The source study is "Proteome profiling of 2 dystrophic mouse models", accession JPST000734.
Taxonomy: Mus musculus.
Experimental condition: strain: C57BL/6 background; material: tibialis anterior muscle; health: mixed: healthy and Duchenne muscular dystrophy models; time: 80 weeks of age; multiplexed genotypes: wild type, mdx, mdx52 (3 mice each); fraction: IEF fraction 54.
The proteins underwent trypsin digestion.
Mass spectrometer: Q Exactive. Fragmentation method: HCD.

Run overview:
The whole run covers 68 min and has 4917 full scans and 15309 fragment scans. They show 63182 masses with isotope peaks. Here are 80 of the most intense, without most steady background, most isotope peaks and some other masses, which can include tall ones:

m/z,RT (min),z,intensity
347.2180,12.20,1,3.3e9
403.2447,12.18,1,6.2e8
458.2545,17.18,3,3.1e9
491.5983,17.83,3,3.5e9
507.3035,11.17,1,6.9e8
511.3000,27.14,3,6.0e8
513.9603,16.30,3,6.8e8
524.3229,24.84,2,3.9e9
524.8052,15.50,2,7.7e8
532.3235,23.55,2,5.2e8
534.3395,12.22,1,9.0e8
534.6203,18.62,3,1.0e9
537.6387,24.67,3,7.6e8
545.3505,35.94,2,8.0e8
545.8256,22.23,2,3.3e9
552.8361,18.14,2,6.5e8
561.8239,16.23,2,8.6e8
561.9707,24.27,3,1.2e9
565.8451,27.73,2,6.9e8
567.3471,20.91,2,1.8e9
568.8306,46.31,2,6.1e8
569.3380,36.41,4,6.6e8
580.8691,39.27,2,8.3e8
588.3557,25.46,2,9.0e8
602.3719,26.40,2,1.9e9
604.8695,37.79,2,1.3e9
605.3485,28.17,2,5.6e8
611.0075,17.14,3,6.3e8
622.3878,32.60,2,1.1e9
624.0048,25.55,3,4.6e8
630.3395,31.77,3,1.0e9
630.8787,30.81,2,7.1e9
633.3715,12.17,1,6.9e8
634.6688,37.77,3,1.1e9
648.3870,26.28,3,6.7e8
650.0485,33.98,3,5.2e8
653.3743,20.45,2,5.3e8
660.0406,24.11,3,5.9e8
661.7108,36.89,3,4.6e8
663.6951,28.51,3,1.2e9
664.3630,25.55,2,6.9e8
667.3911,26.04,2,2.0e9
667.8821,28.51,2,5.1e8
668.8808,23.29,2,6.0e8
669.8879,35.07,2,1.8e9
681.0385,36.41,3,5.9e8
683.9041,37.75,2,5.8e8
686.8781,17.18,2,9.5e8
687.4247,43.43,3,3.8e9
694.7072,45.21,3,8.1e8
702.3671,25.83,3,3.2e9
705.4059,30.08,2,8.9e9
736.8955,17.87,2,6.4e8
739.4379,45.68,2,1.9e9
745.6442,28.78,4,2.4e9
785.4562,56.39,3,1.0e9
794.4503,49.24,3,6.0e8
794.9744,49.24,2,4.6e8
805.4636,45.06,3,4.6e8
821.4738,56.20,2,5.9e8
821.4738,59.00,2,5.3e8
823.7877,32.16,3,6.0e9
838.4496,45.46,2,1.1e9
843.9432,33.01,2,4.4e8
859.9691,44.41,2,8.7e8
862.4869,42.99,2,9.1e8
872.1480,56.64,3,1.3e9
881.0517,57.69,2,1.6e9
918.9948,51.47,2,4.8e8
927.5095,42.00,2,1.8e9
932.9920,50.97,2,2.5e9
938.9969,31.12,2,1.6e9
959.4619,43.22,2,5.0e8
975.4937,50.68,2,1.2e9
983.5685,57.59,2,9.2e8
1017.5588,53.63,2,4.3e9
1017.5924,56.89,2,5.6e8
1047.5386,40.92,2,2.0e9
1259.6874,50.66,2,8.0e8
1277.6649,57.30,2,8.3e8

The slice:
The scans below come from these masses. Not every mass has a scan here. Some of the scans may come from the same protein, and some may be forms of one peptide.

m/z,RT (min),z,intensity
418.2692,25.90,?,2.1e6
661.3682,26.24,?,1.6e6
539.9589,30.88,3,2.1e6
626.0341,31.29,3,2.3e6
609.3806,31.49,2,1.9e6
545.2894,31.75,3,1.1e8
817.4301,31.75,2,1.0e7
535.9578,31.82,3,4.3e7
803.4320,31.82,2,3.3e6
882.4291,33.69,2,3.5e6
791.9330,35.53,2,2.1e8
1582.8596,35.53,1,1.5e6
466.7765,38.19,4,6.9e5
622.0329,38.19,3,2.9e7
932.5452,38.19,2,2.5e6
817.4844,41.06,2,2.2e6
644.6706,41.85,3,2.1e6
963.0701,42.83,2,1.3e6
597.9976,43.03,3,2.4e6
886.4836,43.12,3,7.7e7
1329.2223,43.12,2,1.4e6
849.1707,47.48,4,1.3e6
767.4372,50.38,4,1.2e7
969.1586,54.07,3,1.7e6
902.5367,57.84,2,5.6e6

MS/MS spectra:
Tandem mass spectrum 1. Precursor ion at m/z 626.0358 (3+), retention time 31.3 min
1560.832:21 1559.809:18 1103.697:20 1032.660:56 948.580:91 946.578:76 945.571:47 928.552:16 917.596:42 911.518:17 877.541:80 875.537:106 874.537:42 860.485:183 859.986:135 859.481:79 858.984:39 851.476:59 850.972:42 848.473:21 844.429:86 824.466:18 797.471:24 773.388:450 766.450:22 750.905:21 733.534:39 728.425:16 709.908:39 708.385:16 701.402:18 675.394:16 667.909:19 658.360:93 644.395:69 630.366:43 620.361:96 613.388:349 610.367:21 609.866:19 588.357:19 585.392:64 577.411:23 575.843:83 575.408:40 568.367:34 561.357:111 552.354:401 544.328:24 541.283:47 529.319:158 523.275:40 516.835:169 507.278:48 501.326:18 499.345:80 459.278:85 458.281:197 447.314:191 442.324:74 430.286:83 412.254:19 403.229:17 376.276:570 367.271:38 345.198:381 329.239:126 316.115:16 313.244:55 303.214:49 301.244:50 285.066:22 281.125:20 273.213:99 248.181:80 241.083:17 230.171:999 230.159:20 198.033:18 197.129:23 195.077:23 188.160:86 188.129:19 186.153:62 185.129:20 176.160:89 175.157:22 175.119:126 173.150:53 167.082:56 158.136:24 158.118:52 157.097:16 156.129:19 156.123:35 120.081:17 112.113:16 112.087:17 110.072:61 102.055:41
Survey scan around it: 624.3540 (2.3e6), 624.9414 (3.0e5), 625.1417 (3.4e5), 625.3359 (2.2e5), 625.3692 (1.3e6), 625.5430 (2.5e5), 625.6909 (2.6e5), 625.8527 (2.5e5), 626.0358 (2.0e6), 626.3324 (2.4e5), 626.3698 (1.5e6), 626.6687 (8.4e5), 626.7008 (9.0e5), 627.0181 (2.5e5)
Assignments:
- immonium E, 102.06
- intact tag, 230.17
- int. AED, 316.12
- b_1, 345.20
- y_2^2, 367.27
- y_1, 376.28
- a_2, 430.29
- b_2, 458.28
- a_3, 501.33
- y_4^2, 516.84
- b_3, 529.32
- y_5^2, 552.35
- y_6^2, 609.87
- y_6^2 M+1, 610.37
- p-17^3, 620.36
- a_4, 630.37
- b_4, 658.36
- y_8^2, 709.91
- int. APW(+15.99)K(+229.16), 728.43
- y_2, 733.53
- b_9^2, 750.91
- y_9^2, 766.45
- b_5, 773.39
- b_6, 844.43
- y_3-18, 917.60
- y_4, 1032.66
- y_5, 1103.70
Best hit: (+229.16)-DLAEDAPW(+15.99)K(+229.16)K(+229.16)
Certainty: very low
Other possibilities: (+229.16)-DLAEDAP(+15.99)WK(+229.16)K(+229.16) - very low
Protein: Filamin-C (Flnc, Q8VHX6) (or a close relative), if the peptide is right

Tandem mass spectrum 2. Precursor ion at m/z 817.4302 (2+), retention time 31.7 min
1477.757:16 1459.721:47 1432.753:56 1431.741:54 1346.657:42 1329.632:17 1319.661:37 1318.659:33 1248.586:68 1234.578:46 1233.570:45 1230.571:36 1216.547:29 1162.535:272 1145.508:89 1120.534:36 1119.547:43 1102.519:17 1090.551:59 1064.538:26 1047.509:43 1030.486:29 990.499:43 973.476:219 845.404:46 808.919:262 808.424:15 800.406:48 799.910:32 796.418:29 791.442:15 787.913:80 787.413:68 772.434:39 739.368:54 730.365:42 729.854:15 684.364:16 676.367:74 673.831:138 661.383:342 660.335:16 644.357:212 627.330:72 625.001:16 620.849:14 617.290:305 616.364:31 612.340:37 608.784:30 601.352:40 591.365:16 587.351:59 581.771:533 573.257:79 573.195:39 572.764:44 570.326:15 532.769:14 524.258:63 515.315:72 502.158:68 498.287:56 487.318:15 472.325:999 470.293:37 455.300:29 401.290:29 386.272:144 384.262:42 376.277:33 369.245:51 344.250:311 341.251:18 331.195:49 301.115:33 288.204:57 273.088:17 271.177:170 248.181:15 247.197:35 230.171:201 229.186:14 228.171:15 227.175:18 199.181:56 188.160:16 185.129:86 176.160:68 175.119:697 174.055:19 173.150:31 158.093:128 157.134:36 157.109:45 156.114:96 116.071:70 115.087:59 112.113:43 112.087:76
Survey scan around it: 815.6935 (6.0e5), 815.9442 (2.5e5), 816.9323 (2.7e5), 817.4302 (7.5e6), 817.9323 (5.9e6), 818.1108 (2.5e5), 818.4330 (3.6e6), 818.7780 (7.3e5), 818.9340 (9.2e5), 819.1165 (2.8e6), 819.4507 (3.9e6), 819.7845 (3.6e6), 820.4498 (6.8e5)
Assignments:
- immonium R-17, 112.09
- y_1-18, 157.11
- int. AL-28, 157.13
- y_1-17, 158.09
- y_1, 175.12
- int. AL, 185.13
- int. LL-28, 199.18
- int. LL, 227.18
- intact tag, 230.17
- y_2-17, 271.18
- y_2, 288.20
- int. AND, 301.12
- y_3-17, 384.26
- b_1, 386.27
- y_3, 401.29
- y_4-17, 455.30
- y_4, 472.33
- a_2, 487.32
- b_2-17, 498.29
- b_2, 515.32
- b_6^2, 524.26
- y_5-17, 570.33
- b_7-18^2, 572.76
- b_7-17^2, 573.26
- b_7^2, 581.77
- y_5, 587.35
- a_3, 616.36
- b_8^2, 617.29
- b_3-17, 627.33
- b_3, 644.36
- b_9^2, 673.83
- y_6-17, 684.36
- y_7, 772.43
- p-18^2, 808.42
- p-17^2, 808.92
- b_4-17, 845.40
- y_8-17, 973.48
- y_8, 990.50
- b_6-17, 1030.49
- b_6, 1047.51
- y_9-17, 1102.52
- y_9, 1119.55
- b_7-17, 1145.51
- b_7, 1162.54
- b_8-17, 1216.55
- y_10-18, 1230.57
- b_8, 1233.57
- b_8 M+1, 1234.58
- y_10, 1248.59
- a_9, 1318.66
- a_9 M+1, 1319.66
- b_9-17, 1329.63
- b_9, 1346.66
Best hit: (+229.16)-REEW(+31.99)ANDALLR
Certainty: fairly high
Protein: Ecto-ADP-ribosyltransferase 3 (Art3, Q8R2G4)

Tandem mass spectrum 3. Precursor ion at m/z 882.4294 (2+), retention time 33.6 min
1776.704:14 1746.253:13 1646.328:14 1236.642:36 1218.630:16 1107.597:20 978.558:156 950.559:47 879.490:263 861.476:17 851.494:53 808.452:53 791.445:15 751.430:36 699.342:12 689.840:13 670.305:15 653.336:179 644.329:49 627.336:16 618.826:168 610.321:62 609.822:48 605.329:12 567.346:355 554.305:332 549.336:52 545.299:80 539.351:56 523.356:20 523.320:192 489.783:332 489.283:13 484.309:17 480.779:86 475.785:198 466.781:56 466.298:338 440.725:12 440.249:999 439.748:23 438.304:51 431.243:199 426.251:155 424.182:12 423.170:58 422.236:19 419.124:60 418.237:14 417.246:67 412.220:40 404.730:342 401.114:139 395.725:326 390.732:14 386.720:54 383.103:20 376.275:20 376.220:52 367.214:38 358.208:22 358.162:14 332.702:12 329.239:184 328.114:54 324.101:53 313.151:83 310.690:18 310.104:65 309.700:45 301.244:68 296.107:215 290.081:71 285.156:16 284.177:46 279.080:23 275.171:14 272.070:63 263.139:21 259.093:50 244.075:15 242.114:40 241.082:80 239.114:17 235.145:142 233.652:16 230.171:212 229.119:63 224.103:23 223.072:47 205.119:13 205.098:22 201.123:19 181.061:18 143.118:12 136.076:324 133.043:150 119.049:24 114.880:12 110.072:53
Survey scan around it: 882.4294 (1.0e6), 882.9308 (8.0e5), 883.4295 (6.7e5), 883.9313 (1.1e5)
Assignments:
- immonium H, 110.07
- immonium C(cam), 133.04
- immonium Y, 136.08
- int. VE-28, 201.12
- y_2, 205.12
- int. PSG-18, 224.10
- int. VE, 229.12
- intact tag, 230.17
- int. YV-28, 235.15
- int. HT, 239.11
- int. EE-18, 241.08
- int. PSG, 242.11
- int. EE, 259.09
- int. YV, 263.14
- int. EC(+57.02)-18, 272.07
- int. EC(+57.02), 290.08
- int. C(+57.02)Y-28, 296.11
- a_1, 301.24
- int. PSGA, 313.15
- int. C(+57.02)Y, 324.10
- b_1, 329.24
- int. VEE, 358.16
- int. EEC(+57.02)-18, 401.11
- int. PSGAV, 412.22
- int. EEC(+57.02), 419.12
- int. C(+57.02)YV, 423.17
- b_7-18^2, 431.24
- a_2, 438.30
- b_7^2, 440.25
- b_2, 466.30
- b_8-18^2, 480.78
- b_8^2, 489.78
- a_3, 539.35
- b_9-18^2, 545.30
- b_3-18, 549.34
- b_9^2, 554.31
- b_3, 567.35
- b_10-18^2, 609.82
- b_10-18^2 M+1, 610.32
- b_10^2, 618.83
- b_11-18^2, 689.84
- b_5, 751.43
- b_6, 808.45
- a_7, 851.49
- b_7-18, 861.48
- b_7, 879.49
- a_8, 950.56
- b_8, 978.56
- b_9, 1107.60
- b_10-18, 1218.63
- b_10, 1236.64
Best hit: (+229.16)-VHTPSGAVEEC(+57.02)YVS
Certainty: high
Protein: Filamin-C (Flnc, Q8VHX6)

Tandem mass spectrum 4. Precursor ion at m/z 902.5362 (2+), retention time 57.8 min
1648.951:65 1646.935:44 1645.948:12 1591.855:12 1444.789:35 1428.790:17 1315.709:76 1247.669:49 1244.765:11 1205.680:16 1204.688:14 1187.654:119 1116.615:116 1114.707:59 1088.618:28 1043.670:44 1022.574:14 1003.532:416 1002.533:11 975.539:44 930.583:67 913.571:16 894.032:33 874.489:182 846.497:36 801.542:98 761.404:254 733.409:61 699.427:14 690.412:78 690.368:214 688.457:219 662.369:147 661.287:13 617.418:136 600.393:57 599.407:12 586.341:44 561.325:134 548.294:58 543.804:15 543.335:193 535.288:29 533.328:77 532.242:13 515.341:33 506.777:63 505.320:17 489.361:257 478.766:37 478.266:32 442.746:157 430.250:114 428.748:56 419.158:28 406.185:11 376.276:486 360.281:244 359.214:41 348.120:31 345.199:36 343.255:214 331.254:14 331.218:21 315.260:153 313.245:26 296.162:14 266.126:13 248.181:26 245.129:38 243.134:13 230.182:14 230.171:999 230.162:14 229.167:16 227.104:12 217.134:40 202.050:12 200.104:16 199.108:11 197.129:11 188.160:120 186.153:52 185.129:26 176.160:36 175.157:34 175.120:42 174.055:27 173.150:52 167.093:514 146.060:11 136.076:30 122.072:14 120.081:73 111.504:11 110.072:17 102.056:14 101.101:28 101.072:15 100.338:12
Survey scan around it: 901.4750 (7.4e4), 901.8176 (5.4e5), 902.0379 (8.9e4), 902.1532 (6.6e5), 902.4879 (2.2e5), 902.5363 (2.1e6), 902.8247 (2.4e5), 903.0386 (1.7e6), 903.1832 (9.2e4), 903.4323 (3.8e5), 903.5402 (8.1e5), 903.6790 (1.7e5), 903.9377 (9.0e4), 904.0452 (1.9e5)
Assignments:
- immonium Q, 101.07
- immonium E, 102.06
- int. AL, 185.13
- int. AQ, 200.10
- intact tag, 230.17
- int. LE, 243.13
- a_1, 315.26
- b_1, 343.26
- int. W(+31.99)E, 348.12
- y_1, 376.28
- int. W(+31.99)EA, 419.16
- y_2, 489.36
- int. W(+31.99)EAL, 532.24
- a_2, 533.33
- b_2, 561.33
- y_3-18, 599.41
- y_3-17, 600.39
- y_3, 617.42
- a_3, 662.37
- y_4, 688.46
- b_3, 690.37
- a_4, 733.41
- b_4, 761.40
- y_5, 801.54
- a_5, 846.50
- b_5, 874.49
- y_6, 930.58
- a_6, 975.54
- b_6, 1003.53
- y_7, 1043.67
- a_7, 1088.62
- y_8, 1114.71
- b_7, 1116.62
- b_8, 1187.65
- b_9, 1315.71
- b_10, 1428.79
- y_10-17, 1444.79
Best hit: (+229.16)-LW(+31.99)EALEIAQLK(+229.16)
Certainty: fairly high
Protein: ATP-binding cassette sub-family C member 9 (Abcc9, P70170)

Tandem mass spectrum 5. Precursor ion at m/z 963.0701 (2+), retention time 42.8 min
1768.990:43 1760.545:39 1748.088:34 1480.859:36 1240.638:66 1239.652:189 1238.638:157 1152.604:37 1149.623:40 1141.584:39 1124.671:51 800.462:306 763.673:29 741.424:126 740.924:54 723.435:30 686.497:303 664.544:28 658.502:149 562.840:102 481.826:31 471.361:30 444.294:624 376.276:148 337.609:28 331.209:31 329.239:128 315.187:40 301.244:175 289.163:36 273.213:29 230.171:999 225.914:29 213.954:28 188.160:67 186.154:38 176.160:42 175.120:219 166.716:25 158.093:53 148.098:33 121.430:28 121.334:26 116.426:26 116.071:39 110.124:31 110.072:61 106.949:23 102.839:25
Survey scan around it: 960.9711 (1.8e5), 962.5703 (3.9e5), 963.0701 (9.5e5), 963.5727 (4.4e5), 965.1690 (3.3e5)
Assignments:
- y_1-17, 158.09
- y_1, 175.12
- intact tag, 230.17
- a_1, 301.24
- b_1, 329.24
- y_3, 331.21
- y_4, 444.29
- b_6^2, 562.84
- a_2, 658.50
- b_2, 686.50
- b_9^2, 740.92
- b_9^2 M+1, 741.42
- y_7, 800.46
- b_6, 1124.67
- y_10, 1141.58
- y_11, 1238.64
- y_11 M+1, 1239.65
Best hit: (+229.16)-VK(+229.16)PPEDLQDLGVR at M+1
Certainty: high
Protein: ATP-binding cassette sub-family C member 9 (Abcc9, P70170)

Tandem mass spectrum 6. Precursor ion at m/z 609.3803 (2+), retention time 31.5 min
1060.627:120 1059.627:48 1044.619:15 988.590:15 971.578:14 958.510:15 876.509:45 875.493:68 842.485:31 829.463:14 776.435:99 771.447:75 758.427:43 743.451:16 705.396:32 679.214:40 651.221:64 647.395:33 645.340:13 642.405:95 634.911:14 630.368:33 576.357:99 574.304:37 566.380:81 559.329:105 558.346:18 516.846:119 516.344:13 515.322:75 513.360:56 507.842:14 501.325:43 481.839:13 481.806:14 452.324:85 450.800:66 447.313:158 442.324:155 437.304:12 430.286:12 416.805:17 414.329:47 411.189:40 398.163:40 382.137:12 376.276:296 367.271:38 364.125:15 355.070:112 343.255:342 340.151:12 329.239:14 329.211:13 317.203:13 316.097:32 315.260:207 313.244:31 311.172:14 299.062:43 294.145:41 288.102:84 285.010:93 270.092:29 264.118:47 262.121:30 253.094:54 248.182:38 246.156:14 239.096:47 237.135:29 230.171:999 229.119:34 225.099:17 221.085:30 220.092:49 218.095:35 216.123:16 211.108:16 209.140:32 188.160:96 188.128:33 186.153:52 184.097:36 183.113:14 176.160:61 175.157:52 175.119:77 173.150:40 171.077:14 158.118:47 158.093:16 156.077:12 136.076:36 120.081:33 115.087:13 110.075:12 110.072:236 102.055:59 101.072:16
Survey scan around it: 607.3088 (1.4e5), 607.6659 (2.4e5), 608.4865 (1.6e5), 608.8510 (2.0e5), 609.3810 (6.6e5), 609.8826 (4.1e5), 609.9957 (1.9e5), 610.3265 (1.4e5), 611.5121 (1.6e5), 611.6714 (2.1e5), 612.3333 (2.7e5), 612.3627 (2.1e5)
Assignments:
- immonium E, 102.06
- intact tag, 230.17
- a_1, 315.26
- b_1, 343.26
- y_1, 376.28
- a_2, 414.33
- y_2-17, 430.29
- b_2, 442.32
- y_2, 447.31
- b_3, 513.36
- y_3-18, 558.35
- y_3-17, 559.33
- y_3, 576.36
- b_4, 642.41
- y_4, 705.40
- a_5, 743.45
- y_5-18, 758.43
- b_5, 771.45
- y_5, 776.44
- b_6, 842.49
Best hit: (+229.16)-LVAEEAK(+229.16)
Certainty: high
Protein: Induced myeloid leukemia cell differentiation protein Mcl-1 homolog (Mcl1, P97287)

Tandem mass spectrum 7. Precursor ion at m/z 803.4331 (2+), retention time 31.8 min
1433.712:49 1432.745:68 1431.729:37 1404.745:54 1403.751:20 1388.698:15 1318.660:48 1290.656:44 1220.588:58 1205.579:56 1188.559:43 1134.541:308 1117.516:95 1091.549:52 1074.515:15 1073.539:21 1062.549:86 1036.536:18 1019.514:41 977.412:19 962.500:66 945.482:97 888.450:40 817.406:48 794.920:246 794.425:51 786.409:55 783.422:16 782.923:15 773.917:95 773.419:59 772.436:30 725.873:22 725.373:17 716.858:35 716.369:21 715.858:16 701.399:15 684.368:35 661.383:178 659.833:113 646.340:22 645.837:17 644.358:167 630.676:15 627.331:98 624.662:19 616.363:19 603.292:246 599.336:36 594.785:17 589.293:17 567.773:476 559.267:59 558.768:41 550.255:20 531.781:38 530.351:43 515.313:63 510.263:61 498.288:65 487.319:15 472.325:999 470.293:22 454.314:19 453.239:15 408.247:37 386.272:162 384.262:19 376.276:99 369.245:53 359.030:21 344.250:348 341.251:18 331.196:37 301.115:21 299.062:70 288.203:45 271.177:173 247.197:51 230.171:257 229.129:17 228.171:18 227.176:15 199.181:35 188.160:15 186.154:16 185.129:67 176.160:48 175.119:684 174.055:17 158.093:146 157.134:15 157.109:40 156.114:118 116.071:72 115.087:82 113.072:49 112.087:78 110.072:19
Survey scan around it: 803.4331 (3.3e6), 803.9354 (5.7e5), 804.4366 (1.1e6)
Relative to scan 2, the neutral mass is about 27.99 Da lighter. The peaks in common include scan 2's b_1, b_2, b_3, y_1, y_2, y_4 and y_7. Shifted by that mass, divided by the ion's charge: that scan's b_6 to 1019.51, b_6^2 to 510.26, b_7 to 1134.54, b_7^2 to 567.77, b_8 to 1205.58.
Assignments:
- immonium R-17, 112.09
- y_1-18, 157.11
- int. AL-28, 157.13
- y_1-17, 158.09
- y_1, 175.12
- int. AL, 185.13
- int. LL-28, 199.18
- int. LL, 227.18
- intact tag, 230.17
- y_2-17, 271.18
- y_2, 288.20
- int. AND, 301.12
- y_3-17, 384.26
- b_1, 386.27
- b_5^2, 453.24
- y_4-18, 454.31
- y_4, 472.33
- a_2, 487.32
- b_2-17, 498.29
- b_6^2, 510.26
- b_2, 515.31
- b_7-18^2, 558.77
- b_7^2, 567.77
- b_8-17^2, 594.79
- b_8^2, 603.29
- a_3, 616.36
- b_3-17, 627.33
- b_3, 644.36
- b_9^2, 659.83
- y_6-17, 684.37
- y_6, 701.40
- b_10^2, 716.37
- y_7, 772.44
- p-18^2, 794.43
- p-17^2, 794.92
- b_4-17, 817.41
- b_5-17, 888.45
- y_8-17, 945.48
- y_8, 962.50
- b_6, 1019.51
- y_9-18, 1073.54
- y_9-17, 1074.52
- y_9, 1091.55
- b_7-17, 1117.52
- b_7, 1134.54
- b_8-17, 1188.56
- b_8, 1205.58
- y_10, 1220.59
- b_9, 1318.66
Best hit: (+229.16)-REEW(+3.99)ANDALLR
Certainty: fairly high
Protein: Ecto-ADP-ribosyltransferase 3 (Art3, Q8R2G4)

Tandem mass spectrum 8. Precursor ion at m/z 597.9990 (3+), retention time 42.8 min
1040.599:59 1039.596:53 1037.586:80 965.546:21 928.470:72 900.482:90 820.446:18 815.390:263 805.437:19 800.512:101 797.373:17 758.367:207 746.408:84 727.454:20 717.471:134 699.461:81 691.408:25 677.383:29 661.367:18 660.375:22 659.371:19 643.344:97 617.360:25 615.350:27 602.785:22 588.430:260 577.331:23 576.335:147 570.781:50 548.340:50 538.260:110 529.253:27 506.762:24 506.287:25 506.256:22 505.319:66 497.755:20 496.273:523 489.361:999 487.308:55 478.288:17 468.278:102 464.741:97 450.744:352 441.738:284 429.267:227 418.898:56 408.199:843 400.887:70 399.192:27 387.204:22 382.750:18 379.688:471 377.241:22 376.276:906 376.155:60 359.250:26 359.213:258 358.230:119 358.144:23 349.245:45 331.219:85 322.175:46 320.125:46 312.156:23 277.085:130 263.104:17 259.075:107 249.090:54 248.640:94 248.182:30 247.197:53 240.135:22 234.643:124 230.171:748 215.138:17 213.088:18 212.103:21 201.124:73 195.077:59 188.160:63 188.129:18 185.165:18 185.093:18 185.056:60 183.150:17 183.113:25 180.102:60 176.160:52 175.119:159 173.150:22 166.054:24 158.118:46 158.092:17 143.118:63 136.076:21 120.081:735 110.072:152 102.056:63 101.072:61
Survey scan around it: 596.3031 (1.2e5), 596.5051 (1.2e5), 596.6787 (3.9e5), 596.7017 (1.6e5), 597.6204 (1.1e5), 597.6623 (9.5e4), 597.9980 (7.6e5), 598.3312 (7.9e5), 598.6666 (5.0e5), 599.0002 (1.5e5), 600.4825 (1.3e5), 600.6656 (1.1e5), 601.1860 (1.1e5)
Assignments:
- immonium E, 102.06
- immonium H, 110.07
- immonium F, 120.08
- intact tag, 230.17
- b_2^2, 248.64
- int. M(+15.99)E-28, 249.09
- int. M(+15.99)E-18, 259.08
- int. FD, 263.10
- int. M(+15.99)E, 277.09
- int. FDG, 320.13
- b_3^2, 322.18
- a_1, 331.22
- int. M(+15.99)EV-18, 358.14
- b_1, 359.21
- y_1-17, 359.25
- int. M(+15.99)EV, 376.16
- y_1, 376.28
- b_4^2, 379.69
- b_5-18^2, 399.19
- b_5^2, 408.20
- b_6^2, 464.74
- a_2, 468.28
- y_2, 489.36
- b_2, 496.27
- b_7-18^2, 529.25
- b_7^2, 538.26
- y_3, 588.43
- b_8^2, 602.79
- a_3, 615.35
- b_3, 643.34
- y_4-18, 699.46
- y_4, 717.47
- b_4, 758.37
- b_5-18, 797.37
- y_5-64, 800.51
- b_5, 815.39
- a_6, 900.48
- b_6, 928.47
Best hit: (+229.16)-EHFDGIM(+15.99)EVLK(+229.16)
Certainty: high
Protein: Uncharacterized aarF domain-containing protein kinase 5 (Adck5, Q80V03)

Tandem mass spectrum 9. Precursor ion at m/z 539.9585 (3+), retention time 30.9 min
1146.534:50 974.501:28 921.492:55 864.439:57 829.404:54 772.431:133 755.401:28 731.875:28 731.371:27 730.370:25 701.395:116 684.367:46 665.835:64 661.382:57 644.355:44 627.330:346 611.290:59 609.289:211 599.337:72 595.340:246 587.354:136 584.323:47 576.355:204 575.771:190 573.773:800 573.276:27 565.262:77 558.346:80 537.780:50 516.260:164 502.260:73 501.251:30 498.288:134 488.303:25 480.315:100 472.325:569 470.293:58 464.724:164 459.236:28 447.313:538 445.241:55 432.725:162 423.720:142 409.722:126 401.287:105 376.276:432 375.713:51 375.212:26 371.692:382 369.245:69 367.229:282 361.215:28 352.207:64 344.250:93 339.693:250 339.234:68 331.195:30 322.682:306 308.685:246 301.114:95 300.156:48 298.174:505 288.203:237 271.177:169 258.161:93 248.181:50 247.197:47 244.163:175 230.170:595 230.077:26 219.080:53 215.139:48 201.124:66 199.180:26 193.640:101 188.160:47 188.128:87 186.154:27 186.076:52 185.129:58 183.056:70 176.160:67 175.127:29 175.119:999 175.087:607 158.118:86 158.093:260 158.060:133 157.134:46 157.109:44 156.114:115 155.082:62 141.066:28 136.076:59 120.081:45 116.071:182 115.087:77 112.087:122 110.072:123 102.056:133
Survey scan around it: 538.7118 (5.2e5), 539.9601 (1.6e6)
Relative to scan 7, the neutral mass is about 12.00 Da heavier. The peaks in common include scan 7's b_3, y_1, y_2, y_4, y_6 and y_7. Shifted by that mass, divided by the ion's charge: that scan's b_5^2 to 459.24, b_6^2 to 516.26, b_7 to 1146.53, b_7^2 to 573.77, b_8^2 to 609.29.
Assignments:
- immonium E, 102.06
- immonium R-17, 112.09
- y_1-18, 157.11
- y_1-17, 158.09
- y_1, 175.12
- b_1^2, 193.64
- intact tag, 230.17
- b_2^2, 258.16
- y_2-17, 271.18
- y_2, 288.20
- int. DAL, 300.16
- int. AND, 301.11
- b_3^2, 322.68
- y_3, 401.29
- b_4^2, 423.72
- b_5^2, 459.24
- y_4, 472.33
- b_2-17, 498.29
- b_6^2, 516.26
- b_7-17^2, 565.26
- b_7^2, 573.77
- y_5, 587.35
- b_8^2, 609.29
- b_3-17, 627.33
- b_3, 644.36
- b_9^2, 665.84
- y_6-17, 684.37
- y_6, 701.40
- y_7-17, 755.40
- y_7, 772.43
- b_4-17, 829.40
- y_8, 974.50
- b_7, 1146.53
Best hit: (+229.16)-REEW(+15.99)ANDALLR
Certainty: fairly high
Protein: Ecto-ADP-ribosyltransferase 3 (Art3, Q8R2G4)

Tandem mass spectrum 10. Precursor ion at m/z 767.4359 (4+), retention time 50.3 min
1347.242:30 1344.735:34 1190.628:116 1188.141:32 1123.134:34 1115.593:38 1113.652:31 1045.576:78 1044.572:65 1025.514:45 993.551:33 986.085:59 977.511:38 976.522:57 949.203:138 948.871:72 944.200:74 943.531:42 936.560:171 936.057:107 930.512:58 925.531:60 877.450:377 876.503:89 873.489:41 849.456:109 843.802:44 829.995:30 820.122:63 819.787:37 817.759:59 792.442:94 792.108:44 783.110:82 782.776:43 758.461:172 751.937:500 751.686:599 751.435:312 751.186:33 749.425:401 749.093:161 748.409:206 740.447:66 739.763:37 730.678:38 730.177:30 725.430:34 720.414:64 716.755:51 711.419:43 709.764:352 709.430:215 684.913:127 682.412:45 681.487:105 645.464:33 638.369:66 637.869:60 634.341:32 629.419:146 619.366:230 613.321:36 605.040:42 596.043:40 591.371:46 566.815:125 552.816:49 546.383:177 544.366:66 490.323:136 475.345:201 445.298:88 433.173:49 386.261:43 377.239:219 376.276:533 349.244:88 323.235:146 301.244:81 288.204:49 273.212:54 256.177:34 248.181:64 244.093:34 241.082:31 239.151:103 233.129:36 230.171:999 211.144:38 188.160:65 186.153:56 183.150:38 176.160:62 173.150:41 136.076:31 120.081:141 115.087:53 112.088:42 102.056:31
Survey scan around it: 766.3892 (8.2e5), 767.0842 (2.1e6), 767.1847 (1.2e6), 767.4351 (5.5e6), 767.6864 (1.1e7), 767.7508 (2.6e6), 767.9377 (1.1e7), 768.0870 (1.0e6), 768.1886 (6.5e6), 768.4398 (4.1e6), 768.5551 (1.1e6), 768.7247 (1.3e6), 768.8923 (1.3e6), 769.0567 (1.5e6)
Assignments:
- immonium E, 102.06
- immonium R-17, 112.09
- immonium F, 120.08
- immonium Y, 136.08
- intact tag, 230.17
- a_1, 349.24
- y_1, 376.28
- b_1, 377.24
- int. PYGN(+0.98), 433.17
- y_2, 475.35
- b_2, 490.32
- y_3, 546.38
- b_7^2, 566.82
- a_3, 591.37
- b_11^3, 605.04
- b_3, 619.37
- y_4-64, 629.42
- int. PLLK(+229.16), 681.49
- a_4, 720.41
- b_4, 748.41
- b_15^3, 749.09
- b_15^3 M+1, 749.43
- p-64^4, 751.44
- p-64^4 M+1, 751.69
- p-64^4 M+2, 751.94
- y_5-64, 758.46
- b_16^3, 792.11
- b_16^3 M+1, 792.44
- a_5, 849.46
- y_6-64, 873.49
- b_5, 877.45
- y_7-64, 930.51
- b_6, 976.52
- b_7-17, 1115.59
- b_15^2, 1123.13
- y_9-64, 1190.63
Best hit: (+229.16)-FLEEEVRPLLK(+229.16)PYGN(+0.98)EM(+15.99)AVK(+229.16)
Certainty: fairly high
Protein: Adenylosuccinate lyase (Adsl, P54822)

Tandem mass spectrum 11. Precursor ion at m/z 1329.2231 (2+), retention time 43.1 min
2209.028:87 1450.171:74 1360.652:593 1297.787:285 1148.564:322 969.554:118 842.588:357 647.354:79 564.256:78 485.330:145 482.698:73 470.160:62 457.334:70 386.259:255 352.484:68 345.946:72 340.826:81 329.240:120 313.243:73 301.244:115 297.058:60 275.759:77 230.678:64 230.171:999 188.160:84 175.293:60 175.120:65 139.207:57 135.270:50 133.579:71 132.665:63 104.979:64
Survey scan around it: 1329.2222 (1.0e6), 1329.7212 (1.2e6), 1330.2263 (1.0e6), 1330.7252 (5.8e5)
Assignments:
- y_1, 175.12
- intact tag, 230.17
- a_1, 301.24
- b_1, 329.24
- b_2, 386.26
- a_3, 457.33
- b_3, 485.33
- y_7, 647.35
- b_4, 842.59
- y_11, 1148.56
- b_9, 1297.79
- y_13, 1360.65
Best hit: (+229.16)-VGVK(+229.16)PVGSDPDFQPELSGAGSR
Certainty: fairly high
Protein: Thioredoxin-like protein 1 (Txnl1, Q8CDN6)

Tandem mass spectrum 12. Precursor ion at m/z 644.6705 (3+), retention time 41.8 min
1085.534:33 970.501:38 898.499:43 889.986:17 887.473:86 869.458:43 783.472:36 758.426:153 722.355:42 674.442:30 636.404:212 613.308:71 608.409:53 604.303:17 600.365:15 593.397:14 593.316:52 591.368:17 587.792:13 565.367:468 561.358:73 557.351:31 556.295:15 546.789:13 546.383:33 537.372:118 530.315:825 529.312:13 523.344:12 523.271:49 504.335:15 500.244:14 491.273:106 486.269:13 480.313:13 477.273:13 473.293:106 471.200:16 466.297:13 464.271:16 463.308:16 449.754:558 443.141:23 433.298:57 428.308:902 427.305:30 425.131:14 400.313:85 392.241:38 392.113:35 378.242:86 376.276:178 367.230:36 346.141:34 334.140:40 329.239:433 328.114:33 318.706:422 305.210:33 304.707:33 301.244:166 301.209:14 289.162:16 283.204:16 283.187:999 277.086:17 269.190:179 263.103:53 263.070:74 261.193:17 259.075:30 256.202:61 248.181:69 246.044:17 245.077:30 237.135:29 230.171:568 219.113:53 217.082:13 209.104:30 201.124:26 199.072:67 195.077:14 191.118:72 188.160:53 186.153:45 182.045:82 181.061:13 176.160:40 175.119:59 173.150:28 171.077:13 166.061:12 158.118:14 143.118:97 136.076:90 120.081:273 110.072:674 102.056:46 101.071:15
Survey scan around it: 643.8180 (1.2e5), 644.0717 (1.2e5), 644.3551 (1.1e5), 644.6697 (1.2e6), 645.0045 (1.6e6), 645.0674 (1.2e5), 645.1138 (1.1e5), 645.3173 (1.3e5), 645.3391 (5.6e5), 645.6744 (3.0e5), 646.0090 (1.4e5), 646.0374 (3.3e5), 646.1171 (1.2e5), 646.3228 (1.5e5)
Assignments:
- immonium E, 102.06
- immonium H, 110.07
- immonium F, 120.08
- int. AF-28, 191.12
- int. HA, 209.10
- int. ED-28, 217.08
- int. AF, 219.11
- intact tag, 230.17
- int. VH, 237.14
- int. ED, 245.08
- int. M(+15.99)E-18, 259.08
- int. DM(+15.99), 263.07
- int. FD, 263.10
- int. M(+15.99)E, 277.09
- b_3^2, 283.19
- a_1, 301.24
- b_4^2, 318.71
- b_1, 329.24
- int. AFD, 334.14
- y_1, 376.28
- int. DM(+15.99)E, 392.11
- b_5^2, 392.24
- a_2, 400.31
- b_2, 428.31
- b_6^2, 449.75
- int. HAFD, 471.20
- y_2, 473.29
- b_7^2, 523.27
- y_3, 530.32
- a_3, 537.37
- b_3, 565.37
- b_8^2, 587.79
- a_4, 608.41
- b_4, 636.40
- y_5, 758.43
- b_5, 783.47
- y_6-18, 869.46
- y_6, 887.47
- b_6, 898.50
- y_7-64, 970.50
- y_8-64, 1085.53
Best hit: (+229.16)-VVHAFDM(+15.99)EDLGD(-18.01)K(+229.16)
Certainty: fairly high
Protein: CDGSH iron-sulfur domain-containing protein 1 (Cisd1, Q91WS0)

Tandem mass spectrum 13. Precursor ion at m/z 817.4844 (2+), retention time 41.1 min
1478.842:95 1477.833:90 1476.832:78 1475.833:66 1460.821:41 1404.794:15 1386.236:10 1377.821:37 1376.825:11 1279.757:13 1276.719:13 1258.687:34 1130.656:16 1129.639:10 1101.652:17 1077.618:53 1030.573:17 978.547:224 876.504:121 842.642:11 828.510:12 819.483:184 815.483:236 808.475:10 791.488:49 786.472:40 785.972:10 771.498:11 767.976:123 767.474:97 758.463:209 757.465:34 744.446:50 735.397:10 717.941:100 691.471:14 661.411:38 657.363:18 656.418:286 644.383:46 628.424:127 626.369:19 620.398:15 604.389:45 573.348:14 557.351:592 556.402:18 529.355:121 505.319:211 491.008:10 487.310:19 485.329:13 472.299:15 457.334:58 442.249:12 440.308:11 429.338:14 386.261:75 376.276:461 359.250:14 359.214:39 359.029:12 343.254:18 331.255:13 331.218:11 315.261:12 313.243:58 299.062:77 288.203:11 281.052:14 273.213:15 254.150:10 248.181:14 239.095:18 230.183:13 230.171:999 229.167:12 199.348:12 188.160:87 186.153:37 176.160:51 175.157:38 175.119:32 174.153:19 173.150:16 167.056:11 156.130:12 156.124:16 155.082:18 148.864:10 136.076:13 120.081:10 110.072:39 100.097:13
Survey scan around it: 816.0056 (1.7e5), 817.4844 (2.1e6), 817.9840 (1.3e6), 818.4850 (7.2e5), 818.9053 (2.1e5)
Assignments:
- immonium Y, 136.08
- int. GP, 155.08
- intact tag, 230.17
- int. PGV, 254.15
- y_1-17, 359.25
- y_1, 376.28
- y_2-18, 487.31
- y_2, 505.32
- a_2, 529.36
- b_2, 557.35
- y_3, 604.39
- a_3, 628.42
- y_4-17, 644.38
- b_3, 656.42
- y_4, 661.41
- y_5, 758.46
- a_4, 791.49
- p-18^2, 808.48
- y_6, 815.48
- b_4, 819.48
- b_5, 876.50
- y_7, 978.55
- b_7, 1030.57
- y_8, 1077.62
- a_8, 1101.65
- b_8, 1129.64
- b_9, 1258.69
Best hit: (+229.16)-VK(+100.02)VYGPGVEK(+229.16)
Certainty: fairly high
Protein: Filamin-C (Flnc, Q8VHX6)

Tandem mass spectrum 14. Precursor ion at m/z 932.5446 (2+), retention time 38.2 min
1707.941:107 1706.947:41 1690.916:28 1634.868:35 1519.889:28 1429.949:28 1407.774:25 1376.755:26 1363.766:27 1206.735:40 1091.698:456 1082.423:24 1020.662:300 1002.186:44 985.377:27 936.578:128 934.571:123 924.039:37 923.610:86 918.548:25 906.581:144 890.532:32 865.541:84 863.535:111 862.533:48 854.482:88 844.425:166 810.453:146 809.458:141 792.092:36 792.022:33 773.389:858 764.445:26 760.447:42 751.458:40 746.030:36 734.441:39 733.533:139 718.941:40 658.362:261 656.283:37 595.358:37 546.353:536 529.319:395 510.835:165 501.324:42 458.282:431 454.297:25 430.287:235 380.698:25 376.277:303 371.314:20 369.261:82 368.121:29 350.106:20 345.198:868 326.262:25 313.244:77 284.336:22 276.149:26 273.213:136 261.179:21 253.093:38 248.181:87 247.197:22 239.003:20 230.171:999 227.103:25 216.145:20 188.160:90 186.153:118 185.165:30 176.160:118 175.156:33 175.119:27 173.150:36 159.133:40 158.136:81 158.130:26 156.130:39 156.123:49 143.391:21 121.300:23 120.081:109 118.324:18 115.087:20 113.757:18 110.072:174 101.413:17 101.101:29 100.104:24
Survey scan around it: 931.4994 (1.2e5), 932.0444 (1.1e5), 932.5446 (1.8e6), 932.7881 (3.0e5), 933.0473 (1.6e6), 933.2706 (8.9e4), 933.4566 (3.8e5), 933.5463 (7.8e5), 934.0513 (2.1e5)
Assignments:
- intact tag, 230.17
- b_1, 345.20
- y_1, 376.28
- a_2, 430.29
- b_2, 458.28
- a_3, 501.32
- b_3, 529.32
- y_5^2, 546.35
- y_6-17^2, 595.36
- b_4, 658.36
- y_2, 733.53
- y_9^2, 760.45
- b_5, 773.39
- b_6, 844.43
- y_3-17, 906.58
- y_3, 923.61
- p-17^2, 924.04
- y_4, 1020.66
- y_5, 1091.70
- y_6, 1206.74
- y_9, 1519.89
Best hit: (+229.16)-DLAEDAPW(+3.99)K(+229.16)K(+229.16)
Certainty: fairly high
Protein: Filamin-C (Flnc, Q8VHX6) (or a close relative)

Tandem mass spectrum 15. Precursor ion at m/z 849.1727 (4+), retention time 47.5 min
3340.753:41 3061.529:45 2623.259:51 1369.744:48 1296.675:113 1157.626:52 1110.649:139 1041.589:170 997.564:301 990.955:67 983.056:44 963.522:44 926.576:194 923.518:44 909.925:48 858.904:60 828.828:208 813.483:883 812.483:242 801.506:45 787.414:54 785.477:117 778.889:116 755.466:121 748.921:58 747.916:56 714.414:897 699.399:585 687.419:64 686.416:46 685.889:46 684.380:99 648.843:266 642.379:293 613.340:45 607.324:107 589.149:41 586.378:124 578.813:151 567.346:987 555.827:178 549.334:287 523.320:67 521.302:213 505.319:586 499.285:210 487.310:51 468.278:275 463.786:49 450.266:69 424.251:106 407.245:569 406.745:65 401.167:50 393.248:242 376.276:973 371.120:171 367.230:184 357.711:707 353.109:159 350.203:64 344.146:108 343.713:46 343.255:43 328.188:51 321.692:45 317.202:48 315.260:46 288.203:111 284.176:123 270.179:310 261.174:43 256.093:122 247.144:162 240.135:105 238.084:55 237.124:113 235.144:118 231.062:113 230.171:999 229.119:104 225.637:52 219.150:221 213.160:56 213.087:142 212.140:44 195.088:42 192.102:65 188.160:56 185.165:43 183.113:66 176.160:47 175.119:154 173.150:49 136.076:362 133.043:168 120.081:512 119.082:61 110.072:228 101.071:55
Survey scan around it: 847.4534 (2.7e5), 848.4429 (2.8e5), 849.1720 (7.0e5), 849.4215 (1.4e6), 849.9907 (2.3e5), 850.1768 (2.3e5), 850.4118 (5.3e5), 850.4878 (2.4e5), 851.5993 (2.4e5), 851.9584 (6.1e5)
Assignments:
- immonium Q, 101.07
- immonium H, 110.07
- immonium F, 120.08
- immonium C(cam), 133.04
- immonium Y, 136.08
- int. VL-28, 185.17
- int. GH, 195.09
- int. VL, 213.16
- int. VF-28, 219.15
- b_2-18^2, 225.64
- int. LD, 229.12
- intact tag, 230.17
- int. DD, 231.06
- int. VF, 247.14
- b_3^2, 284.18
- y_3^2, 321.69
- int. VLD, 328.19
- int. LDD, 344.15
- y_4^2, 350.20
- b_4^2, 357.71
- b_1, 367.23
- y_1, 376.28
- int. LDDG, 401.17
- y_5^2, 406.75
- b_5^2, 407.25
- b_2-18, 450.27
- b_6^2, 463.79
- b_2, 468.28
- y_2-18, 487.31
- y_7^2, 499.29
- y_2, 505.32
- b_7^2, 521.30
- b_3-18, 549.33
- y_8^2, 555.83
- b_3, 567.35
- b_8^2, 578.81
- b_9^2, 607.32
- y_9^2, 613.34
- y_3, 642.38
- b_10-18^2, 648.84
- a_4, 686.42
- y_4, 699.40
- b_4, 714.41
- y_12^2, 778.89
- y_5, 812.48
- b_5, 813.48
- y_13^2, 858.90
- y_6-17, 923.52
- b_6, 926.58
- y_15^2, 990.96
- y_7, 997.56
- b_7, 1041.59
- y_8, 1110.65
- b_10-18, 1296.68
Best hit: (+229.16)-HTVFVLDDGTVYTC(+57.02)GC(+57.02)NDLGQLGHEK(+229.16)
Certainty: high
Protein: Probable E3 ubiquitin-protein ligase HERC4 (Herc4, Q6PAV2)

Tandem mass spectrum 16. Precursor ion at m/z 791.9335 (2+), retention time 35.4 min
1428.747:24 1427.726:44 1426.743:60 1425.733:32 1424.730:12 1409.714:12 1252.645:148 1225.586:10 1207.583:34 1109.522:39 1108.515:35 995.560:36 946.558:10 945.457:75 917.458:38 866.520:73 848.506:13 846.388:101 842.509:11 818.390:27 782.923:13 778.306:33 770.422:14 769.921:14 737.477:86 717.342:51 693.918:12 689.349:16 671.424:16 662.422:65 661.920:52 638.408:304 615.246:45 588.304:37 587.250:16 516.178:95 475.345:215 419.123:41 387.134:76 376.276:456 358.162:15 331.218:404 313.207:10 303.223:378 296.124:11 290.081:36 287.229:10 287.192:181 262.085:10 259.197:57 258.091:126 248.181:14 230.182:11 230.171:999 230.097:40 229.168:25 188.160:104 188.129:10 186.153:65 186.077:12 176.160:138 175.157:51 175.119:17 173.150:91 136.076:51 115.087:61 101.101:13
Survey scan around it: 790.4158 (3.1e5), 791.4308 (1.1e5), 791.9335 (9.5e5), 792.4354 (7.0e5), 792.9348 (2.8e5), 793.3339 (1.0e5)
Assignments:
- immonium Y, 136.08
- int. PC(+57.02)-28, 230.10
- intact tag, 230.17
- int. PC(+57.02), 258.09
- int. C(+57.02)E-28, 262.09
- int. C(+57.02)E, 290.08
- a_1, 303.22
- b_1, 331.22
- int. EEV, 358.16
- y_1, 376.28
- int. PC(+57.02)E, 387.13
- int. C(+57.02)EE, 419.12
- y_2, 475.35
- int. PC(+57.02)EE, 516.18
- b_3, 588.30
- int. PC(+57.02)EEV, 615.25
- y_3, 638.41
- a_4, 689.35
- b_4, 717.34
- y_4, 737.48
- int. PC(+57.02)EEVY, 778.31
- p-18^2, 782.92
- a_5, 818.39
- b_5, 846.39
- y_5-18, 848.51
- y_5, 866.52
- a_6, 917.46
- b_6, 945.46
- y_6, 995.56
- b_7, 1108.52
- b_7 M+1, 1109.52
- b_8, 1207.58
- y_8, 1252.65
Best hit: (+229.16)-TPC(+57.02)EEVYVK(+229.16)
Certainty: high
Protein: Filamin-C (Flnc, Q8VHX6)

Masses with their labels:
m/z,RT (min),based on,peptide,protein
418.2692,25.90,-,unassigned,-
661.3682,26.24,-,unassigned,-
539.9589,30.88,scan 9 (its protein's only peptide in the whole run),(+229.16)-REEW(+15.99)ANDALLR,Art3 (rests on one peptide)
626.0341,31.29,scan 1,(+229.16)-DLAEDAPW(+15.99)K(+229.16)K(+229.16) (only a guess),"Flnc (or a close relative), if the peptide is right"
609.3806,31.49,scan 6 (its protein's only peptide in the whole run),(+229.16)-LVAEEAK(+229.16),Mcl1 (rests on one peptide)
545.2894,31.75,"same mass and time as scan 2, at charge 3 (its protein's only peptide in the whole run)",(+229.16)-REEW(+31.99)ANDALLR,Art3 (rests on one peptide)
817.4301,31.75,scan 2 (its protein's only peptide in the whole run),(+229.16)-REEW(+31.99)ANDALLR,Art3 (rests on one peptide)
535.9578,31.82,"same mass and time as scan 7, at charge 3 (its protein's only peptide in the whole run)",(+229.16)-REEW(+3.99)ANDALLR,Art3 (rests on one peptide)
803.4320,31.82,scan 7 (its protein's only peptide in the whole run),(+229.16)-REEW(+3.99)ANDALLR,Art3 (rests on one peptide)
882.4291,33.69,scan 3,(+229.16)-VHTPSGAVEEC(+57.02)YVS,Flnc
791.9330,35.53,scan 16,(+229.16)-TPC(+57.02)EEVYVK(+229.16),Flnc
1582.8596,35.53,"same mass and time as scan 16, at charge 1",(+229.16)-TPC(+57.02)EEVYVK(+229.16),Flnc
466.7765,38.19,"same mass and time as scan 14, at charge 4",(+229.16)-DLAEDAPW(+3.99)K(+229.16)K(+229.16),Flnc (or a close relative)
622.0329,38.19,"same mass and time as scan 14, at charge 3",(+229.16)-DLAEDAPW(+3.99)K(+229.16)K(+229.16),Flnc (or a close relative)
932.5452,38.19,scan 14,(+229.16)-DLAEDAPW(+3.99)K(+229.16)K(+229.16),Flnc (or a close relative)
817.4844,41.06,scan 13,(+229.16)-VK(+100.02)VYGPGVEK(+229.16),Flnc
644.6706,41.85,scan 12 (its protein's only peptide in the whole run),(+229.16)-VVHAFDM(+15.99)EDLGD(-18.01)K(+229.16),Cisd1 (rests on one peptide)
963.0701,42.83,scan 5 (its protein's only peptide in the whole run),(+229.16)-VK(+229.16)PPEDLQDLGVR at M+1,Abcc9 (rests on one peptide)
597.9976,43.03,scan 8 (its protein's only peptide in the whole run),(+229.16)-EHFDGIM(+15.99)EVLK(+229.16),Adck5 (rests on one peptide)
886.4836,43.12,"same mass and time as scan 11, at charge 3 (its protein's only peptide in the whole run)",(+229.16)-VGVK(+229.16)PVGSDPDFQPELSGAGSR,Txnl1 (rests on one peptide)
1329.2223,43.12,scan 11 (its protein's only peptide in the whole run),(+229.16)-VGVK(+229.16)PVGSDPDFQPELSGAGSR,Txnl1 (rests on one peptide)
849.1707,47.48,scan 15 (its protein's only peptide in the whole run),(+229.16)-HTVFVLDDGTVYTC(+57.02)GC(+57.02)NDLGQLGHEK(+229.16),Herc4 (rests on one peptide)
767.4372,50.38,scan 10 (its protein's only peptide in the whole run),(+229.16)-FLEEEVRPLLK(+229.16)PYGN(+0.98)EM(+15.99)AVK(+229.16),Adsl (rests on one peptide)
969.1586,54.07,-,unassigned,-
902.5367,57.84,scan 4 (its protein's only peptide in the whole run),(+229.16)-LW(+31.99)EALEIAQLK(+229.16),Abcc9 (rests on one peptide)

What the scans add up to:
- Scans 3, 13, 14 and 16: 4 peptides of Filamin-C (Flnc, Q8VHX6). These scans cover residues 28-37, 768-777, 2445-2458 and 2678-2686 of its 2726 residues. 1 of the peptides could also come from a close relative. Scan 1 may belong here too.
- Scans 4 and 5: 2 peptides of ATP-binding cassette sub-family C member 9 (Abcc9, P70170). These scans cover residues 202-214 and 1415-1425 of its 1546 residues.